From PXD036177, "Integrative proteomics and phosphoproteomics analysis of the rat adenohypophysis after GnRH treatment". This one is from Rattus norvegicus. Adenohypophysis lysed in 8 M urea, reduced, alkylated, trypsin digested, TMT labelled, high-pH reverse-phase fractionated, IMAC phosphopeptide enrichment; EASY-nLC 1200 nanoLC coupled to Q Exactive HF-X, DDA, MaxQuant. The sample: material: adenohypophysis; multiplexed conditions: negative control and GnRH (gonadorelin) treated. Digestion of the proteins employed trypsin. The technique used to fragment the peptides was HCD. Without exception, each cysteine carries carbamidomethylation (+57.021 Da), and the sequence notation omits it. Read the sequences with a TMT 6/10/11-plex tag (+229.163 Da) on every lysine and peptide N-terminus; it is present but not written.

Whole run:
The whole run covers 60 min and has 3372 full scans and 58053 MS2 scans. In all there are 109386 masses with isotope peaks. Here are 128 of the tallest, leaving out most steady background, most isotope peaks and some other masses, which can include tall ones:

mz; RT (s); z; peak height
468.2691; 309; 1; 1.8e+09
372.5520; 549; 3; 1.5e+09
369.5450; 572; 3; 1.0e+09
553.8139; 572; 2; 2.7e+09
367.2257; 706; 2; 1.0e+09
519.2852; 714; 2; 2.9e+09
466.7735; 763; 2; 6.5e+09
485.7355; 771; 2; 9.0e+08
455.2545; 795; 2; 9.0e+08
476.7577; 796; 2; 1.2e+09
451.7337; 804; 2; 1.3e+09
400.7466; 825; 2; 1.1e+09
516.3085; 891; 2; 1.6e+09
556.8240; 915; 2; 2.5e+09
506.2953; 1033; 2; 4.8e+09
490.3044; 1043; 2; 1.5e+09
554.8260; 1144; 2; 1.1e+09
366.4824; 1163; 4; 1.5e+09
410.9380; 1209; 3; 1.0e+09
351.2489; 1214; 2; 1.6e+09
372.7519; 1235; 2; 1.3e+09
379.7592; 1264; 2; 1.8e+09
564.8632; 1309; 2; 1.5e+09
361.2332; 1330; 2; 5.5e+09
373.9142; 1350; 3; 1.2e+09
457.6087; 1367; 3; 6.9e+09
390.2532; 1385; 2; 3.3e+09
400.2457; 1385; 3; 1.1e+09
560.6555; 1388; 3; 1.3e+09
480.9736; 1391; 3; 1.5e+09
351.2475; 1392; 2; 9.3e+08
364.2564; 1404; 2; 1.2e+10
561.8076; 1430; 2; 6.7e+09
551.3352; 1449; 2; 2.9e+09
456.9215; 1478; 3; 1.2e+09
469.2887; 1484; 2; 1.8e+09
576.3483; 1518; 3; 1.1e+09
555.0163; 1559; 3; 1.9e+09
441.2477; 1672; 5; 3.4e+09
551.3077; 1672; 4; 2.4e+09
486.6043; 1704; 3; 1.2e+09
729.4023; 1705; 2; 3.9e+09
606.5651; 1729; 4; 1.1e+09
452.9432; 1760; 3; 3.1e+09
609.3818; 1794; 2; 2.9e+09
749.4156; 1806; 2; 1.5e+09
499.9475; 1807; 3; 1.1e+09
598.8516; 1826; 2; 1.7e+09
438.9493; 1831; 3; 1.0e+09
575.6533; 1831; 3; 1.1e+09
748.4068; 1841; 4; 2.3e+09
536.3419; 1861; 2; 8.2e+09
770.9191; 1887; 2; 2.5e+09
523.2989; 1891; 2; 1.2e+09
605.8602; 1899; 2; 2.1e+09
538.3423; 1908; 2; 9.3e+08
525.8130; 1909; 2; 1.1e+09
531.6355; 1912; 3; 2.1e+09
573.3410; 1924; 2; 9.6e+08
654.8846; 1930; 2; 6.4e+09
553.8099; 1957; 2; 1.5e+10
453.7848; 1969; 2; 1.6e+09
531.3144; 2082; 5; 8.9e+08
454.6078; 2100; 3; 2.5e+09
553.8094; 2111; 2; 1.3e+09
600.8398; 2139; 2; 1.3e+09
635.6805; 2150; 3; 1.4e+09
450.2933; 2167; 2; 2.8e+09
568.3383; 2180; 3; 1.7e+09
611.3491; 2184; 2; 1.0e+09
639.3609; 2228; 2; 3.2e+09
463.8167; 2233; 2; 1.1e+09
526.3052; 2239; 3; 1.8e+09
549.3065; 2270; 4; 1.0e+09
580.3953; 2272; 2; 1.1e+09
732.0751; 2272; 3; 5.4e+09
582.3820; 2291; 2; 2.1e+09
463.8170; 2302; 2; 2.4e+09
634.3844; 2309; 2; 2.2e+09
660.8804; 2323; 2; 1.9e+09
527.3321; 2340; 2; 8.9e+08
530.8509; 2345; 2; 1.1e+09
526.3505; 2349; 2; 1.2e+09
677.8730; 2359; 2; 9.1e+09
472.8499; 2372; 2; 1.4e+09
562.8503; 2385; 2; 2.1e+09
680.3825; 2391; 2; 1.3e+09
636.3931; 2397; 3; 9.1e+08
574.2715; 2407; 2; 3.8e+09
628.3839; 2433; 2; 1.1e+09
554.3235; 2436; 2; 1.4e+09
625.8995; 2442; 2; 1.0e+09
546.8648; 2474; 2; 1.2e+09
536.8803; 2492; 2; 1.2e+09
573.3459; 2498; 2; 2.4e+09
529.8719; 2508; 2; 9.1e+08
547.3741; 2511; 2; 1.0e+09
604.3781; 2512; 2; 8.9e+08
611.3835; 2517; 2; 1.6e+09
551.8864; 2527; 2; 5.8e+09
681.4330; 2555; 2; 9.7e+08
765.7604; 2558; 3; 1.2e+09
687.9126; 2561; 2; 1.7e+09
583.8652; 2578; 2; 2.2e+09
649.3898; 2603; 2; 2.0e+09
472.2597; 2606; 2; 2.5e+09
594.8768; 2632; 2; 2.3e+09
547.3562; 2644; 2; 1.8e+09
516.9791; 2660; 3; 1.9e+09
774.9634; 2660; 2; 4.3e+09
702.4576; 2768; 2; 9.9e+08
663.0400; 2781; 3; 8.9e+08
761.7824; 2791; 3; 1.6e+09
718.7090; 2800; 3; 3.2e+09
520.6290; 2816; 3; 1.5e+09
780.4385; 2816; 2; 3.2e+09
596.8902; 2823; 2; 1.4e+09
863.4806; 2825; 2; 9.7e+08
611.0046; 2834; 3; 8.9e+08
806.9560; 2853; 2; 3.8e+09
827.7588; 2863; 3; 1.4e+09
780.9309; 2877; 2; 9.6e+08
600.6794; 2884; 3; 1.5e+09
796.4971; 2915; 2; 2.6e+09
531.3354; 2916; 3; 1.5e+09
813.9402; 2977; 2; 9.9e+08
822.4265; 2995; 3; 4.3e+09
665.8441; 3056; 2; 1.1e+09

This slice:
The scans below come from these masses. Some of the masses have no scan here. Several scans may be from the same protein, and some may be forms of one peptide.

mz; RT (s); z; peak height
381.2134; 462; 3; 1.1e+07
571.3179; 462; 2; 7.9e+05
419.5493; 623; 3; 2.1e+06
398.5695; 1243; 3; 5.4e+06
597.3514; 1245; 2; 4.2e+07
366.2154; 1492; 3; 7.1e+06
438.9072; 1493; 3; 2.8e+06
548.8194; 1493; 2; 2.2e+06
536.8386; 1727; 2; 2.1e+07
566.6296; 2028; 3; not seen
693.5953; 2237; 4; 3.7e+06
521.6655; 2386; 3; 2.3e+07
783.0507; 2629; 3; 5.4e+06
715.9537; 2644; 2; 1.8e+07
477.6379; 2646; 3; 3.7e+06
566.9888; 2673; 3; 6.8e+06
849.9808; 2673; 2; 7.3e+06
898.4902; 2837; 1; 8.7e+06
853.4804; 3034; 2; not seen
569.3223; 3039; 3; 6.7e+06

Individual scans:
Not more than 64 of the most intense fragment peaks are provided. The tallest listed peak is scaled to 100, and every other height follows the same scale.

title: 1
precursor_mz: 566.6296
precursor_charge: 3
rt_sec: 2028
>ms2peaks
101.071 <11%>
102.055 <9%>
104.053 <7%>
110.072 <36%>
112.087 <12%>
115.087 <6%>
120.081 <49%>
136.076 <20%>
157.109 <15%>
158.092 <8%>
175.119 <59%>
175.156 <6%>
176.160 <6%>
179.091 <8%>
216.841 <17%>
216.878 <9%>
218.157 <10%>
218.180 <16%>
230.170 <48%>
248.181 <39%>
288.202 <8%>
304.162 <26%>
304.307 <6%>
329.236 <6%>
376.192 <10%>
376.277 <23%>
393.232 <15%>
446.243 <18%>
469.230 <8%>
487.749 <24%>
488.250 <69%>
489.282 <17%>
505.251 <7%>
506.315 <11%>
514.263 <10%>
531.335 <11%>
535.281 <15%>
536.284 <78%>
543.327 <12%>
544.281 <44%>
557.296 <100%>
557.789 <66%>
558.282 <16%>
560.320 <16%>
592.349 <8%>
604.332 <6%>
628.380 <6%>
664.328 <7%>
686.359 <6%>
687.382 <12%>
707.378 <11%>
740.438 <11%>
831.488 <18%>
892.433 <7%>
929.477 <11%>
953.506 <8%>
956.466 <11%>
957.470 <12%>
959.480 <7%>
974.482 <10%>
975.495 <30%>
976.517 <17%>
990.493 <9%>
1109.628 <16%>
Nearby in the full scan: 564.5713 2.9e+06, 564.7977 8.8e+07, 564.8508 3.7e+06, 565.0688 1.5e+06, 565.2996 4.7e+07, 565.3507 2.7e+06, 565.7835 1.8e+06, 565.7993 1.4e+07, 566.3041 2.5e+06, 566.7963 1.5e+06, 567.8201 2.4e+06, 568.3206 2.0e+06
Fragment ions: y1 175.12, F immonium 120.08, whole tag 230.17, y4 489.28, y5 560.32, y1-H2O 157.11, b5 687.38, b3 543.33, R-NH3 immonium 112.09, y6 707.38, y3 376.19, b8 990.49, y1-NH3 158.09, b1 329.24
Rank 1: VVDSGTSDFAISNR isolated at M+1, 99%
Source protein: Alpha-mannosidase (Man2a2, A0A0G2JWG1)

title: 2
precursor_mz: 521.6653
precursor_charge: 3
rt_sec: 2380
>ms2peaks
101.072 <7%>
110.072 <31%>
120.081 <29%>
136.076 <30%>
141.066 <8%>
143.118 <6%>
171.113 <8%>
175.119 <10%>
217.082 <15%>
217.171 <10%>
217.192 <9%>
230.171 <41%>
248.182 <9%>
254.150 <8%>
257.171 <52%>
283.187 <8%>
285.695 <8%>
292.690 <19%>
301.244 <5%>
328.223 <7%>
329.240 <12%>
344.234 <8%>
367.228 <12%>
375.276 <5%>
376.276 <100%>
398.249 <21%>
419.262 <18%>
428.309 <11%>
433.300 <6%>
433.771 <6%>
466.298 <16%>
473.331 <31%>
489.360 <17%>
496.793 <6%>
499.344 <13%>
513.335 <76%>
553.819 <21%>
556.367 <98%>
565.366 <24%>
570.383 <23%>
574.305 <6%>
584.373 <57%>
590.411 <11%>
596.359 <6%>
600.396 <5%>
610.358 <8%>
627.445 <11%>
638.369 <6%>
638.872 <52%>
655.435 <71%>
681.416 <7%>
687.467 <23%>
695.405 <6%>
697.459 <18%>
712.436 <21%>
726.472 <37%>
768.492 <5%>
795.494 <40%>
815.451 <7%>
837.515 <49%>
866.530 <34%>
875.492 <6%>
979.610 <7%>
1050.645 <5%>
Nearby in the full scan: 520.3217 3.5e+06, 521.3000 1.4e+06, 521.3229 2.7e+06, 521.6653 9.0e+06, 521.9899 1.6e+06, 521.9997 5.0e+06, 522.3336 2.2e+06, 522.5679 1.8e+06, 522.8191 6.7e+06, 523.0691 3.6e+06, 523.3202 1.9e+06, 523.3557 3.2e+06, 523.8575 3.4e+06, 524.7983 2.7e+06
Fragment ions: y1 376.28, b4 556.37, y2 513.34, b5 655.44, y3 584.37, y2++ 257.17, y6 837.52, whole tag 230.17, b7 795.49, b6 726.47, b8 866.53, H immonium 110.07, y3++ 292.69, y6++ 419.26, y4 697.46, b3 499.34, b1 329.24, b2 428.31, int. VA 171.11, int. AS[Dehydrated] 141.07, int. S[Dehydrated]AL 254.15, b9 979.61, int. VA-CO 143.12, a1 301.24, b10 1050.65, y5 768.49
Rank 1: VVAGVAS[Dehydrated]ALAHK, 90%
Source protein: Hemoglobin subunit beta-1 (Hbb, P02091) (or a close relative)

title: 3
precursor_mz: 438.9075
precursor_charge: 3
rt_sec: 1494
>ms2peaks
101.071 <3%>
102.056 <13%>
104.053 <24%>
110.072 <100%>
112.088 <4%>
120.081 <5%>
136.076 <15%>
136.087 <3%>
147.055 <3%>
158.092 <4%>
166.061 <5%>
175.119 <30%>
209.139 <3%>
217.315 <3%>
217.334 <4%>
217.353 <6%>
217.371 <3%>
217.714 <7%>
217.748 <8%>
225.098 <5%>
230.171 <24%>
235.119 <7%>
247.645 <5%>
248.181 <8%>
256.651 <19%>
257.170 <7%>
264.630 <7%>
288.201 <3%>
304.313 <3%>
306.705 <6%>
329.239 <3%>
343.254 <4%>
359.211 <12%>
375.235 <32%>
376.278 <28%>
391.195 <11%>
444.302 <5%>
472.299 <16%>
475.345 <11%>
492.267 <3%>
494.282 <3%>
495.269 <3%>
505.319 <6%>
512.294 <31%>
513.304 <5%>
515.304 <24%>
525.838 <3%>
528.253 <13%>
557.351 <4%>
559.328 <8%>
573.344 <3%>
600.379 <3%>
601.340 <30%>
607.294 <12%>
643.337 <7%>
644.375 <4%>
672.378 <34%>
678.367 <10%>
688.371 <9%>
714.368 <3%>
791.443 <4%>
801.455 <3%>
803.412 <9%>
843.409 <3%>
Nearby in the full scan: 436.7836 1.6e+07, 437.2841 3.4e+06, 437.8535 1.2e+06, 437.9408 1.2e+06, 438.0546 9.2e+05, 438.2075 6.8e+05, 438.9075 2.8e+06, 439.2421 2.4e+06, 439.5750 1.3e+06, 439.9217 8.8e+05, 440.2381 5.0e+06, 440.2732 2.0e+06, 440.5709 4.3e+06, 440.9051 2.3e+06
Fragment ions: H immonium 110.07, b4 672.38, y3 375.24, y4 512.29, y1 175.12, b3 601.34, M immonium 104.05, whole tag 230.17, y4++ 256.65, b2 472.30, E immonium 102.06, b1 359.21, b5 803.41, y5 643.34, y4-H2O++ 247.65, a2 444.30, int. HS 225.10, y1-NH3 158.09, R-NH3 immonium 112.09, y2 288.20, y7 843.41, y6 714.37, y4-H2O 494.28, a3 573.34, y4-NH3 495.27
Rank 1: EIEAMHSLR, 99%
Source protein: [histone H3]-trimethyl-L-lysine(4) demethylase (Kdm5a, A0A096MJZ8)

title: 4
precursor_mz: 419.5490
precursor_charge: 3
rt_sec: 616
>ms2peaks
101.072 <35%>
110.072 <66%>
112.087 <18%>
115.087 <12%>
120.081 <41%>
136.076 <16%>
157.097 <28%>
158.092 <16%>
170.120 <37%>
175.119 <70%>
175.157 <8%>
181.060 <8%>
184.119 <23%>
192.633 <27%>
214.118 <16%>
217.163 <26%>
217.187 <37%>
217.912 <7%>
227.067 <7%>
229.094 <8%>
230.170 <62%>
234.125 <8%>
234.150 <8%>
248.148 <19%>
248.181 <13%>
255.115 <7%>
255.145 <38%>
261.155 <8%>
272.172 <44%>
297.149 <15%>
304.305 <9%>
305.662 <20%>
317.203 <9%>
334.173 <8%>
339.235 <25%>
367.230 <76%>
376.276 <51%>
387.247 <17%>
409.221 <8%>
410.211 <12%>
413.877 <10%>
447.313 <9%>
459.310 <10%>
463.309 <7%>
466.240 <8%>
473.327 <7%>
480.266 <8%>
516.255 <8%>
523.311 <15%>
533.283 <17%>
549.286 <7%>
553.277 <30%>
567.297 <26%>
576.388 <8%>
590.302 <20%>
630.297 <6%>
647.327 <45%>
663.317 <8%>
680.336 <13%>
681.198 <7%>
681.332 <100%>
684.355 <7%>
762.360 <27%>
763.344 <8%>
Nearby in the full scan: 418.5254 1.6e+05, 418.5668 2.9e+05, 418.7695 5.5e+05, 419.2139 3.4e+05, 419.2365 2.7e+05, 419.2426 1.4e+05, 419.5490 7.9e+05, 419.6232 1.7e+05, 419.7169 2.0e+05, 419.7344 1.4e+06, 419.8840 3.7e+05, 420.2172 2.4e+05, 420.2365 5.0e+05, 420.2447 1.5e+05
Fragment ions: b1 367.23, y1 175.12, H immonium 110.07, whole tag 230.17, y6 647.33, y2 272.17, F immonium 120.08, y2-NH3 255.15, Q immonium 101.07, y7 762.36, a1 339.24, b1++ 184.12, y5 590.30, b3++ 305.66, b2++ 248.15, R-NH3 immonium 112.09, y4 533.28, y1-NH3 158.09, b3-NH3++ 297.15, parent-NH3+++ 413.88, int. GGN 229.09, b4++ 334.17, y4-NH3 516.26, y6-NH3 630.30
Rank 1: HQN[Deamidated]GGNFPR, 99%
Source protein: Alpha-mannosidase (Man2a2, A0A0G2JWG1)

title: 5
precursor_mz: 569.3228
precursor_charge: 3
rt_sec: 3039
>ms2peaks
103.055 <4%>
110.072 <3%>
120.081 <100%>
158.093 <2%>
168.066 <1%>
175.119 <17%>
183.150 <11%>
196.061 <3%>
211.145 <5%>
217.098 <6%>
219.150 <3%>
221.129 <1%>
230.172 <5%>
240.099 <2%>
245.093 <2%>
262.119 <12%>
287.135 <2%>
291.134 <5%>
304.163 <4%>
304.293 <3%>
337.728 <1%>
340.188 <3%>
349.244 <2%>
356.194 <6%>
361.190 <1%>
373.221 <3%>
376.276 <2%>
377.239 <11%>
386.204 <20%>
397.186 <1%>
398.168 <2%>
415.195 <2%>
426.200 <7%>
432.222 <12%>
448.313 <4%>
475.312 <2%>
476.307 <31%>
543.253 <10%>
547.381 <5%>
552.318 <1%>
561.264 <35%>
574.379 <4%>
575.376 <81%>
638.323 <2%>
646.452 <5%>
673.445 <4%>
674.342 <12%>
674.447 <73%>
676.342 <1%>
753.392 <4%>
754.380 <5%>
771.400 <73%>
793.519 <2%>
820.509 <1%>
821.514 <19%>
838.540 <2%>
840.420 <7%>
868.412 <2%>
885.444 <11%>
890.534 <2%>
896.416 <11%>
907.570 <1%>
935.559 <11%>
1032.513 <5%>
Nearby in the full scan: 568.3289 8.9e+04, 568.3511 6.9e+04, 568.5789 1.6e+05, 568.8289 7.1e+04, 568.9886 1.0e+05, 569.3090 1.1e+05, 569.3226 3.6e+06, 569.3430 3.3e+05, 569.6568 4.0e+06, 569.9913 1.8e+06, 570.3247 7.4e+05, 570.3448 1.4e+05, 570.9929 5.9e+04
Fragment ions: F immonium 120.08, b3 575.38, y6 771.40, b4 674.45, y4 561.26, b2 476.31, y6++ 386.20, b5 821.51, y1 175.12, int. FN 262.12, y5 674.34, y3 432.22, int. PL-CO 183.15, b6 935.56, y7 885.44, b1 377.24, y4-H2O 543.25, a3 547.38, y8 1032.51, y6-NH3 754.38, int. PL 211.15, whole tag 230.17, a4 646.45, a2 448.31, y6-H2O 753.39, y2 304.16, int. PLE 340.19, y1-NH3 158.09, y7-NH3 868.41, a1 349.24, y3-NH3 415.20, y2-NH3 287.14, a5 793.52, int. VFN 361.19
Rank 1: FVVVFNPLEQER, 99%
Source protein: Alpha-mannosidase (Man2a2, A0A0G2JWG1)

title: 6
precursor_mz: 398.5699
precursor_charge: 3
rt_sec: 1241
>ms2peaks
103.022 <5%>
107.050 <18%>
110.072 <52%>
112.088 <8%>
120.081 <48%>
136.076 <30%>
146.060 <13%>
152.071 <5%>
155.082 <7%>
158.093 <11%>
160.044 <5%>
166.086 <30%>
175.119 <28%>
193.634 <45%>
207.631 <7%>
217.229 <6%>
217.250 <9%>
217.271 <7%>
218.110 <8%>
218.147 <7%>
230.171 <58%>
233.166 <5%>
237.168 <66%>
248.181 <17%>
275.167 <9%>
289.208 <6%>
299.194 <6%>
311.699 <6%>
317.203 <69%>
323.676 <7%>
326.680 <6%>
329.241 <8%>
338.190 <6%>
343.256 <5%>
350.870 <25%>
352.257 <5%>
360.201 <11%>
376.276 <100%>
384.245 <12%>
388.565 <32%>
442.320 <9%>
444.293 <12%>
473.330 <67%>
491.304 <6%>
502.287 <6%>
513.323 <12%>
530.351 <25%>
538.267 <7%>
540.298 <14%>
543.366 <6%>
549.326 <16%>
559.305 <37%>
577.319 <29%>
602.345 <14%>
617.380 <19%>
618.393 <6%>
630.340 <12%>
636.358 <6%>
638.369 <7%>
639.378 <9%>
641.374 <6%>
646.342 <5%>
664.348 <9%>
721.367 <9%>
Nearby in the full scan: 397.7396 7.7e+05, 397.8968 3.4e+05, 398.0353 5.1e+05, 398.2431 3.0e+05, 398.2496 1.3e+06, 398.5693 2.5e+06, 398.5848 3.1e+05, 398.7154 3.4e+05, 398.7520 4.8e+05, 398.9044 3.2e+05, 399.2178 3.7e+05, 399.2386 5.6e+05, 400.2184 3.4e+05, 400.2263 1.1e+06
Fragment ions: y1 376.28, b1 317.20, y2 473.33, y2++ 237.17, whole tag 230.17, b3-H2O 559.31, Y immonium 136.08, b3 577.32, y3 530.35, y4 617.38, a3 549.33, y3-NH3 513.32, b5 721.37, b4 664.35, int. GP 155.08, a1 289.21, a4 636.36, b4-H2O 646.34
Rank 1: SPYSGPK, 99%
Source protein: RNA-binding protein 39 (Rbm39, Q5BJP4)

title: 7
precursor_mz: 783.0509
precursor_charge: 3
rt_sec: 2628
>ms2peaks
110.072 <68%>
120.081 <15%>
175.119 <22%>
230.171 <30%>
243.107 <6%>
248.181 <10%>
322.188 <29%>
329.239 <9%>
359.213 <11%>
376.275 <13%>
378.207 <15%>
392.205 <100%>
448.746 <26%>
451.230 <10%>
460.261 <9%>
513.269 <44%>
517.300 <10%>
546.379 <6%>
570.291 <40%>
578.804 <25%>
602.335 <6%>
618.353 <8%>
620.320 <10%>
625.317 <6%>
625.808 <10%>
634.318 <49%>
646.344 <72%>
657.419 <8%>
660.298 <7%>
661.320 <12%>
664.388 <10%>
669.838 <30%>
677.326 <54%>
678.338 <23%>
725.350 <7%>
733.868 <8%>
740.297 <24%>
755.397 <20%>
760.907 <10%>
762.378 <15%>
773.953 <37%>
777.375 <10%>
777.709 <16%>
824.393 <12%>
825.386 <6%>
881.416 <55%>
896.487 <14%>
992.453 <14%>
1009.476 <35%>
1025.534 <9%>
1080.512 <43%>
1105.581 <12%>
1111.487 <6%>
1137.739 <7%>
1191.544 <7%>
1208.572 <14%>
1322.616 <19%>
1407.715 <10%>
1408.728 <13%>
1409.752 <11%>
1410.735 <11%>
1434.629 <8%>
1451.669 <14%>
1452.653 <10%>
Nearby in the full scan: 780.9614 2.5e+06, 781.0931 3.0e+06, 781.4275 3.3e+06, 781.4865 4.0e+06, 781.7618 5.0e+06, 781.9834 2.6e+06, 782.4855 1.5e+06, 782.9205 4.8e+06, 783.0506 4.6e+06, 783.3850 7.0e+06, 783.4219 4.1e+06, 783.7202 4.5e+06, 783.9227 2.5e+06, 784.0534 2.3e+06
Fragment ions: b5++ 392.21, b4 646.34, H immonium 110.07, y7 881.42, y5 677.33, b9++ 634.32, b7++ 513.27, y9 1080.51, b8++ 570.29, y8 1009.48, whole tag 230.17, b10++ 669.84, y2 322.19, b6++ 448.75, y1 175.12, y11 1322.62, parent-NH3+++ isotope 777.71, b12++ 762.38, F immonium 120.08, y12 1451.67, y10 1208.57, b6 896.49, y8-NH3 992.45, y6 824.39, b10-NH3++ 661.32, b9-NH3++ 625.81, b3 517.30, parent-NH3+++ 777.38, y3 451.23, b7 1025.53, a4 618.35, b11++ 733.87, y12-NH3 1434.63, y5-NH3 660.30, y10-NH3 1191.54, b11-NH3++ 725.35, b9-H2O++ 625.32, int. NQ 243.11
Rank 1: GVMEHLENQAQGFPEEFR, 98%
Source protein: Spectrin beta chain (LOC314251, A6HCB4)

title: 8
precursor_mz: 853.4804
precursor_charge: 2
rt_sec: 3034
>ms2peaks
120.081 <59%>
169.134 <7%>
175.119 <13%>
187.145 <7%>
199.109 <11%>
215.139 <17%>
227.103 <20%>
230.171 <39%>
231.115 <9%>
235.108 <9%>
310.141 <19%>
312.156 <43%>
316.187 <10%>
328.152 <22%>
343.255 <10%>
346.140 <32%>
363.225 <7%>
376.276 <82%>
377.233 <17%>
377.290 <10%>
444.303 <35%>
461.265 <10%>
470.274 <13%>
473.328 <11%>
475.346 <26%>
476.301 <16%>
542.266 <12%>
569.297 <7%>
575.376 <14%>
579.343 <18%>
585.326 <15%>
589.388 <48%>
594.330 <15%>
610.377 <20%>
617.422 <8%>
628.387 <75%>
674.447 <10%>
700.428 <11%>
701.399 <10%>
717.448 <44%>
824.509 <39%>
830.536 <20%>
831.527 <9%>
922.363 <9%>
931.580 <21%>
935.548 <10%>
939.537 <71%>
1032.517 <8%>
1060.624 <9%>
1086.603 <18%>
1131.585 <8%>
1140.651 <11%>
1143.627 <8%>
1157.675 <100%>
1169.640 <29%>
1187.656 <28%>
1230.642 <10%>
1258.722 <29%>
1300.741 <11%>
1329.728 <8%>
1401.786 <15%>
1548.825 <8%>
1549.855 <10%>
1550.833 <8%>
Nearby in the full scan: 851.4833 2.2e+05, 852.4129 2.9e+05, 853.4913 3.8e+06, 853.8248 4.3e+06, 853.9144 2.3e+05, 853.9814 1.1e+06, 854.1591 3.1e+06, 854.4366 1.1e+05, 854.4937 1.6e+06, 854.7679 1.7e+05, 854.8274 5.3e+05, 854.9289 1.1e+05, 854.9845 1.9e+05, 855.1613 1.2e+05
Same neutral mass as scan 5, at another charge and at about the same time. Shared peaks include that scan's b1, b2, b3, b4, b6, y1 and y8.
Fragment ions: F immonium 120.08, whole tag 230.17, b1 377.23, b2 476.30, b3 575.38, y1 175.12, b4 674.45, b6 935.55, y10 1230.64, y9 1131.59, y11 1329.73, y8 1032.52
Rank 1: FVVVFNPLEQER, 90%
Source protein: Alpha-mannosidase (Man2a2, A0A0G2JWG1)
Probable second peptide in the scan: LTPSPVDFTITPETLQNVK/3 at m/z 853.49, with y1 376.28, b2 444.30, y2 475.35, y3 589.39, b4 628.39, y4 717.45, b6 824.51, y6 931.58, b7 939.54, y7 1060.62, b8 1086.60, y8 1157.68, b9 1187.66, y9 1258.72, b10 1300.74, b11 1401.79

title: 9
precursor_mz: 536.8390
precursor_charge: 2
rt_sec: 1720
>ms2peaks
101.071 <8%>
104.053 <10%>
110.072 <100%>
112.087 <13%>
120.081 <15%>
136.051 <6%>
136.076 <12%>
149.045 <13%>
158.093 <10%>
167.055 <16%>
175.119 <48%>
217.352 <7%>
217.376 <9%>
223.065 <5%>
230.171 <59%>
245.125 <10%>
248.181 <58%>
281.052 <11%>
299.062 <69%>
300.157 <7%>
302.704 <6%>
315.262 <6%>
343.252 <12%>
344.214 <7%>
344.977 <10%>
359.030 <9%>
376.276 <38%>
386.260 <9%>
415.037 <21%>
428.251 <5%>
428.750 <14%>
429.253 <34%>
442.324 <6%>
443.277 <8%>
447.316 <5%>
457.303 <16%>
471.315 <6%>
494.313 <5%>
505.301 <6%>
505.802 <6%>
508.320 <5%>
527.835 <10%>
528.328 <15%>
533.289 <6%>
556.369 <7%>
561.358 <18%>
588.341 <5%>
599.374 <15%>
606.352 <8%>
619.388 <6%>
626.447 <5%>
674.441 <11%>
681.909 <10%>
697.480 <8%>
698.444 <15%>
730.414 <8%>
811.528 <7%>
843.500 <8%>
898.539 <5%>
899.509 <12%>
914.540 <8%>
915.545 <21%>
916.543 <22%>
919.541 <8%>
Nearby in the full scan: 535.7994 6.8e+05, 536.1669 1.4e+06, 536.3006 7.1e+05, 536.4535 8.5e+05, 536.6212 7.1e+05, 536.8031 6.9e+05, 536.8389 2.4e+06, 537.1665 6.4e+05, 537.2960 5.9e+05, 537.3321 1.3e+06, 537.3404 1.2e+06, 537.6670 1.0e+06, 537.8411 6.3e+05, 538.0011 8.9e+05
Fragment ions: whole tag 230.17, y1 175.12, parent-NH3++ 528.33, b4 698.44, b3 599.37, R-NH3 immonium 112.09, b1 343.25, parent-H2O++ 527.84, y2-NH3 245.13, y1-NH3 158.09, y6 730.41, Q immonium 101.07, b5 811.53, a1 315.26, b2 471.32
Rank 1: LQQVISR, 98%
Source protein: Spectrin beta chain (LOC314251, A6HCB4)

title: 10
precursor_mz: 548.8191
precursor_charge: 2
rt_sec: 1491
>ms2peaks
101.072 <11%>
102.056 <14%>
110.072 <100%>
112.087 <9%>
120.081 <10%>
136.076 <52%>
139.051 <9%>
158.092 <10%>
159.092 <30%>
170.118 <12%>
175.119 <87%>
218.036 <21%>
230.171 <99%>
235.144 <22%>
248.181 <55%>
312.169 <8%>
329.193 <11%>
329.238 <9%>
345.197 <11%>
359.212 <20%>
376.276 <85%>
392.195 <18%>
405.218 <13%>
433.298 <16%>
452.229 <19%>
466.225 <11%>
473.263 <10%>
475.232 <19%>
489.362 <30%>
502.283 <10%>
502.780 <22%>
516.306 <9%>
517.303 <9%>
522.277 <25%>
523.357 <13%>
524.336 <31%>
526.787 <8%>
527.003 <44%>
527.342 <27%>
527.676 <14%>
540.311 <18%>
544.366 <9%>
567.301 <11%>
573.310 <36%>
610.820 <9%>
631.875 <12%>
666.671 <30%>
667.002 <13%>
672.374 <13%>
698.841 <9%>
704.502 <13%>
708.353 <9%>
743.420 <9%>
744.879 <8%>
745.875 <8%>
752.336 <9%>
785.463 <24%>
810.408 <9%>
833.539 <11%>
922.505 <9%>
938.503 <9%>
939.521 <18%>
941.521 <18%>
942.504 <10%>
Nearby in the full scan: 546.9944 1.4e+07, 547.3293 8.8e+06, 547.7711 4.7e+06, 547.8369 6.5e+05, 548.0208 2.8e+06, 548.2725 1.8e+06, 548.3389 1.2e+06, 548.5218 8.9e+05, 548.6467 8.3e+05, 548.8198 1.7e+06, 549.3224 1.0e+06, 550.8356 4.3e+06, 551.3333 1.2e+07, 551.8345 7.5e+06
Fragment ions: H immonium 110.07, whole tag 230.17, y1 175.12, b3 573.31, y4 524.34, b5 785.46, parent-NH3++ 540.31, E immonium 102.06, b4 672.37, y1-NH3 158.09, b1 329.24, R-NH3 immonium 112.09
Rank 1: VEDVLHR, 98%
Source protein: Spectrin beta chain (LOC314251, A6HCB4)

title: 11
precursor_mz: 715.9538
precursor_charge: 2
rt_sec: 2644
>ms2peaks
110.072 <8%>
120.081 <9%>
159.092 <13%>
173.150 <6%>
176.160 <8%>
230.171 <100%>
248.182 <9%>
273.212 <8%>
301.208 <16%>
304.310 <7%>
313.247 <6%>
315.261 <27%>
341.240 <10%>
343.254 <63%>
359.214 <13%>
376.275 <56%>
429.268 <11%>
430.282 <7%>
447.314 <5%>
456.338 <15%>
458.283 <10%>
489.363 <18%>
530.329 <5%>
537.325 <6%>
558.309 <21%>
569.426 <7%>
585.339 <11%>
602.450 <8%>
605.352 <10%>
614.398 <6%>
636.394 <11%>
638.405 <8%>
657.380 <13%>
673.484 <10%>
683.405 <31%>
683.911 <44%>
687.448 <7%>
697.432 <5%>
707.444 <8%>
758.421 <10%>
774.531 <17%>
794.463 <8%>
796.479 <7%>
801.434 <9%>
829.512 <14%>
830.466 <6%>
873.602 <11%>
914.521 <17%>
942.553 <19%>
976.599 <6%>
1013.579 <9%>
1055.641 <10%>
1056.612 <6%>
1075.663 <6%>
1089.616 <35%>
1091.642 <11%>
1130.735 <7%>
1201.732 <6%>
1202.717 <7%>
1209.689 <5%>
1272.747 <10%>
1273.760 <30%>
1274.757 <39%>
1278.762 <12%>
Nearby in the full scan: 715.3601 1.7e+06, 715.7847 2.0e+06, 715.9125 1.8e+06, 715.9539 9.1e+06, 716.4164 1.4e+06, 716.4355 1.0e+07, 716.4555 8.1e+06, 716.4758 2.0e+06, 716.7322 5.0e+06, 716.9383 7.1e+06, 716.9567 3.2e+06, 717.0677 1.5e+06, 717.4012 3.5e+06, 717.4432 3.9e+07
Fragment ions: whole tag 230.17, y1 376.28, b3 558.31, b7 942.55, y2 489.36, y5 774.53, b1 301.21, b4 657.38, b2 429.27, y6 873.60, b5 758.42, y4 673.48, b8 1055.64, a1 273.21, y3 602.45, parent-NH3++ 707.44
Rank 1: AQEVTALLK, 99%
Source protein: Spectrin beta chain (LOC314251, A6HCB4)

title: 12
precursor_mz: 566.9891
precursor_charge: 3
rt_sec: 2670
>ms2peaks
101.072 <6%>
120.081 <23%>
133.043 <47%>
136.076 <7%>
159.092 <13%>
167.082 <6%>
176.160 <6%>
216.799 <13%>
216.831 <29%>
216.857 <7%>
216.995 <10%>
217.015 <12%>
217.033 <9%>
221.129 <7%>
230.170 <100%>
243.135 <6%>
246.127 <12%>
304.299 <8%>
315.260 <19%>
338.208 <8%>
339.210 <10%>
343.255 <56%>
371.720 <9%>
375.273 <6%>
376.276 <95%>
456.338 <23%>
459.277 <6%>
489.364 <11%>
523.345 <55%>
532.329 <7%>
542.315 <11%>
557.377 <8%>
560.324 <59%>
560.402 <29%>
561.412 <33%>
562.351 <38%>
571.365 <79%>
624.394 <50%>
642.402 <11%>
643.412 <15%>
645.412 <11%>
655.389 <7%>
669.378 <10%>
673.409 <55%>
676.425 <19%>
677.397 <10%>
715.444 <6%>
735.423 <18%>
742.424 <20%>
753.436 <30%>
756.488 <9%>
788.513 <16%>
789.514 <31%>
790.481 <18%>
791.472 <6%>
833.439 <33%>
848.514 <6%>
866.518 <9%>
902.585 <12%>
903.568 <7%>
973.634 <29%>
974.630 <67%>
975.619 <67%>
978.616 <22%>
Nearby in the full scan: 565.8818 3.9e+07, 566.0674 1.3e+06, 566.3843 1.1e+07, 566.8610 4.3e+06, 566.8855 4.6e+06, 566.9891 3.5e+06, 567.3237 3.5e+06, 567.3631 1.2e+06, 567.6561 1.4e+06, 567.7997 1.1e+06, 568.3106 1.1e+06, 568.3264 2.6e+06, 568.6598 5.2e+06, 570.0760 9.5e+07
Fragment ions: whole tag 230.17, y1 376.28, b4 560.32, b5 673.41, y2 523.35, y3 624.39, C(cam) immonium 133.04, b6 833.44, y4 753.44, F immonium 120.08, y4-H2O 735.42, b4-H2O 542.32, a5 645.41, y5 866.52, a4 532.33, b3 459.28, y5-H2O 848.51
Rank 1: TAGTICLETFK, 99%
Source protein: G1 to S phase transition 1 (Gspt1, M0RC00)

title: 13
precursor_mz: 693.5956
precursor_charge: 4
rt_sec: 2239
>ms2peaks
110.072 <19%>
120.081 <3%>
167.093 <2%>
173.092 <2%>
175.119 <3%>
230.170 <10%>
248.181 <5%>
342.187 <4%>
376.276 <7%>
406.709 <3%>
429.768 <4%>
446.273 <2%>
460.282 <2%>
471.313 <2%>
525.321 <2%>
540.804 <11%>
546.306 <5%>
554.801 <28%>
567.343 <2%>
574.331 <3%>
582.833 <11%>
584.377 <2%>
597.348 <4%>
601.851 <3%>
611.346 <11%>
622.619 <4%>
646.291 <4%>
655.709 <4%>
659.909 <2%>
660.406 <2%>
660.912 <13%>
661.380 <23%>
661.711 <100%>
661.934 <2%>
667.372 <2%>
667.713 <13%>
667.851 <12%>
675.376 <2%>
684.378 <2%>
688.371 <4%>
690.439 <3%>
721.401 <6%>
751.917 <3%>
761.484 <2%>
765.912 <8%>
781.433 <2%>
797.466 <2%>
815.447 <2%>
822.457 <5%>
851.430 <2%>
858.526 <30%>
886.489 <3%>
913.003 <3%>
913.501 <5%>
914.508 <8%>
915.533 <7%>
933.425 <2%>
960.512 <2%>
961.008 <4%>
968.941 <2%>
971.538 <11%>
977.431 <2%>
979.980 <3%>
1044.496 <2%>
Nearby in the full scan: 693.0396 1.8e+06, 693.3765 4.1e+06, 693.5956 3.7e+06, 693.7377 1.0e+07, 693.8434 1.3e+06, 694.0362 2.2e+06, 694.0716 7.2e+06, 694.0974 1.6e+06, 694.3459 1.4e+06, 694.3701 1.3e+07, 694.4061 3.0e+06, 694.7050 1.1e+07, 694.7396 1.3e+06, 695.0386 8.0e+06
Fragment ions: nothing assigned
Rank 1: unidentified
Several fragments fit a peptide of similar m/z: VGSLDNVGHLPAGGTVK/3 at m/z 693.74, with y1 376.28, y5 690.44, b6 815.45, y7 858.53, b7 914.51, b8 971.54

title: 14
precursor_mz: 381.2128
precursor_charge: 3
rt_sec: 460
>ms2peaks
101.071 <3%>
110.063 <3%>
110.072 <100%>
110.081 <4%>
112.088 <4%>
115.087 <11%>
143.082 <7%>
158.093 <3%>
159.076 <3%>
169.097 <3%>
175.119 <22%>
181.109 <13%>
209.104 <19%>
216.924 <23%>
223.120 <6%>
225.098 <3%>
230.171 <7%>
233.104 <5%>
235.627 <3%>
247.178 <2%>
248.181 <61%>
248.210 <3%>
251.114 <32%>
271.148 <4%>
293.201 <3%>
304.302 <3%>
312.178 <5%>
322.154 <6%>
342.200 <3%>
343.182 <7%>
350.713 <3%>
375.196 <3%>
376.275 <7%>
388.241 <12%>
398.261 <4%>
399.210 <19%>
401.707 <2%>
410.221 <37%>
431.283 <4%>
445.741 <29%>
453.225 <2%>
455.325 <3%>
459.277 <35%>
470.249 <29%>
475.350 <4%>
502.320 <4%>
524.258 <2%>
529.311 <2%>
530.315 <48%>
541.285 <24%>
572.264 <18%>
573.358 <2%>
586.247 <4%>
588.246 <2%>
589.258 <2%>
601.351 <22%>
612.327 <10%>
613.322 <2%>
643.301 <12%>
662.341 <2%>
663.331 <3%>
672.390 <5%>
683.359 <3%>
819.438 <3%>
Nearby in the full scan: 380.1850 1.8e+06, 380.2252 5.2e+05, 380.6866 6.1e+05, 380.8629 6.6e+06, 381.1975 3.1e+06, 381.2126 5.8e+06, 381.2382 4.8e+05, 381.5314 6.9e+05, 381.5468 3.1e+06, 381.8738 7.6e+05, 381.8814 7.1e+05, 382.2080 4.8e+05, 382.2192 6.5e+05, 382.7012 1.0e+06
Fragment ions: H immonium 110.07, b4 530.32, b3 459.28, y4 470.25, y5 541.29, b5 601.35, y1 175.12, y3 399.21, b2 388.24, int. AA-CO 115.09, y6 612.33, whole tag 230.17, int. AA 143.08, y2 312.18, b6 672.39, a4 502.32, y5++ 271.15, R-NH3 immonium 112.09, a3 431.28, y1-NH3 158.09, y4++ 235.63, int. SH 225.10, y7 683.36, int. AS 159.08, y4-NH3 453.23, a5 573.36, y5-NH3 524.26
Rank 1: SAAAAAASHR, 90%
Source protein: Probable phospholipid-transporting ATPase IIB (Atp9b, D4ABB8)

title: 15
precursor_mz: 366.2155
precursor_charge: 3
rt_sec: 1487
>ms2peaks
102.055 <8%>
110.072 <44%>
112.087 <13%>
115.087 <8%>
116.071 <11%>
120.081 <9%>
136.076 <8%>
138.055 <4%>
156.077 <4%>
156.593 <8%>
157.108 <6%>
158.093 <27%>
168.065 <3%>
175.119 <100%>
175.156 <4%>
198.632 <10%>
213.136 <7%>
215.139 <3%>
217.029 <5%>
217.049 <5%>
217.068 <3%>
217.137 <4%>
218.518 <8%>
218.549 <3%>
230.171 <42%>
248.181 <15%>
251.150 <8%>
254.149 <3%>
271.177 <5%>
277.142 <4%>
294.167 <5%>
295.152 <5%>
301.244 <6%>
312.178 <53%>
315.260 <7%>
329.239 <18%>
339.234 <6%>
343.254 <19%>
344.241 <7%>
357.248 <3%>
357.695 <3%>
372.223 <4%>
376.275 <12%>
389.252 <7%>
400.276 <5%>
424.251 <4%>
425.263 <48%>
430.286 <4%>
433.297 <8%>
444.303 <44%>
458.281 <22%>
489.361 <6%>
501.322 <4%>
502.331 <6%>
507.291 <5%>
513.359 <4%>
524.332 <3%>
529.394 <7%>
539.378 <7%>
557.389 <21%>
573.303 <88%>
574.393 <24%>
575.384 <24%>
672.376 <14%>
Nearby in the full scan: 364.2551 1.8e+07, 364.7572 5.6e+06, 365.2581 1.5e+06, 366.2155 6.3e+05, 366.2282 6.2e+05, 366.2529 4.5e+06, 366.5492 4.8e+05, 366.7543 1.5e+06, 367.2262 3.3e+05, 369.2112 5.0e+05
Same neutral mass as scan 10, in a different charge state and at about the same time. Recurring here: that scan's b1, b3, b4, y1 and y4.
Fragment ions: y1 175.12, b3 573.30, y2 312.18, y3 425.26, H immonium 110.07, whole tag 230.17, y1-NH3 158.09, b2 458.28, b1 329.24, b4 672.38, R-NH3 immonium 112.09, y2++ 156.59, int. LH 251.15, E immonium 102.06, y3++ 213.14, a1 301.24, y1-H2O 157.11, y2-H2O 294.17, y2-NH3 295.15, a2 430.29, y4 524.33
Rank 1: VEDVLHR, 99%
Source protein: Spectrin beta chain (LOC314251, A6HCB4)

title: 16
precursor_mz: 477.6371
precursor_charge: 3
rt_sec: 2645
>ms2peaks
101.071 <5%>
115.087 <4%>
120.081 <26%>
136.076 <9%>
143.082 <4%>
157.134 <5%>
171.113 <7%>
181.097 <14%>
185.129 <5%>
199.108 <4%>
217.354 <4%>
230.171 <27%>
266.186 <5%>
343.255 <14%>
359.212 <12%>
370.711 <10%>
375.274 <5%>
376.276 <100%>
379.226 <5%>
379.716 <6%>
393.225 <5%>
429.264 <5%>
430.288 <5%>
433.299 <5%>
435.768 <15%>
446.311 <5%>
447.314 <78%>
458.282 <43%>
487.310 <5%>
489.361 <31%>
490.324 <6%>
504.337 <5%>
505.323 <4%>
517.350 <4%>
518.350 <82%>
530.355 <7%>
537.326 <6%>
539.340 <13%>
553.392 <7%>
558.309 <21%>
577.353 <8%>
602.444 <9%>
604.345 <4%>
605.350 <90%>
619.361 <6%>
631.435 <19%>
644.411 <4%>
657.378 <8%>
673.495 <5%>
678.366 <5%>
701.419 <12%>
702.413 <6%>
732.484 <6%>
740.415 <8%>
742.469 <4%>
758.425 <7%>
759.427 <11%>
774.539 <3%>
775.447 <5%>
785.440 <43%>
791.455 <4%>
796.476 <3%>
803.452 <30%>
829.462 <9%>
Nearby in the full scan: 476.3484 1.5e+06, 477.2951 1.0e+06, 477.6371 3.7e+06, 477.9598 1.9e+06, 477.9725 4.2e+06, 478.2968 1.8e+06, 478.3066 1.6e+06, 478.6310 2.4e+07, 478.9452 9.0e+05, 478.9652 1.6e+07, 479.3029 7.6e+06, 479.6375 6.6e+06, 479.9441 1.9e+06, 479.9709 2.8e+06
The same neutral mass as scan 11, in a different charge state and at about the same time. The peaks in common include that scan's b2, b3, b4, b5, y1, y2 and y3.
Fragment ions: y1 376.28, y2 489.36, whole tag 230.17, b3 558.31, b6 829.46, y3 602.44, b5-H2O 740.42, b4 657.38, b5 758.43, Q immonium 101.07, b2 429.26
Rank 1: AQEVTALLK, 99%
Source protein: Spectrin beta chain (LOC314251, A6HCB4)

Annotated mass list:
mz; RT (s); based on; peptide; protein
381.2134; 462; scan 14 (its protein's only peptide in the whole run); SAAAAAASHR; Atp9b (rests on one peptide)
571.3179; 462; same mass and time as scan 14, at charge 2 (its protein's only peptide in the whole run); SAAAAAASHR; Atp9b (rests on one peptide)
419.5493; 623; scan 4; HQN[Deamidated]GGNFPR; Man2a2
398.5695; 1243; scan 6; SPYSGPK; Rbm39
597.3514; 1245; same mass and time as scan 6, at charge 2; SPYSGPK; Rbm39
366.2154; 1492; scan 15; VEDVLHR; Spectrin beta chain (A6HCB4)
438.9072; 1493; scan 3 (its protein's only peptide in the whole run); EIEAMHSLR; Kdm5a (rests on one peptide)
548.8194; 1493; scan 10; VEDVLHR; Spectrin beta chain (A6HCB4)
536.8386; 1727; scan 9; LQQVISR; Spectrin beta chain (A6HCB4)
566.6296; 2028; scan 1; VVDSGTSDFAISNR isolated at M+1; Man2a2
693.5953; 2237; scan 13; unlabelled; -
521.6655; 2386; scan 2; VVAGVAS[Dehydrated]ALAHK; Hbb (or a close relative)
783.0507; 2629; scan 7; GVMEHLENQAQGFPEEFR; Spectrin beta chain (A6HCB4)
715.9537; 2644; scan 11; AQEVTALLK; Spectrin beta chain (A6HCB4)
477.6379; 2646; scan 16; AQEVTALLK; Spectrin beta chain (A6HCB4)
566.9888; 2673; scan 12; TAGTICLETFK; Gspt1
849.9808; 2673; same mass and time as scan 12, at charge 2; TAGTICLETFK; Gspt1
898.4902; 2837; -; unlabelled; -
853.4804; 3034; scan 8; FVVVFNPLEQER; Man2a2
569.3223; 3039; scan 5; FVVVFNPLEQER; Man2a2

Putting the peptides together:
- Scans 1, 4, 5 and 8: 3 peptides of Alpha-mannosidase (Man2a2, A0A0G2JWG1). These scans cover residues 36-44, 649-660 and 755-768 of its 1175 residues.
- Scans 7, 9, 10, 11, 15 and 16: 4 peptides of Spectrin beta chain (LOC314251, A6HCB4). These scans cover residues 797-814, 1263-1271, 1544-1550 and 1994-2000 of its 2347 residues.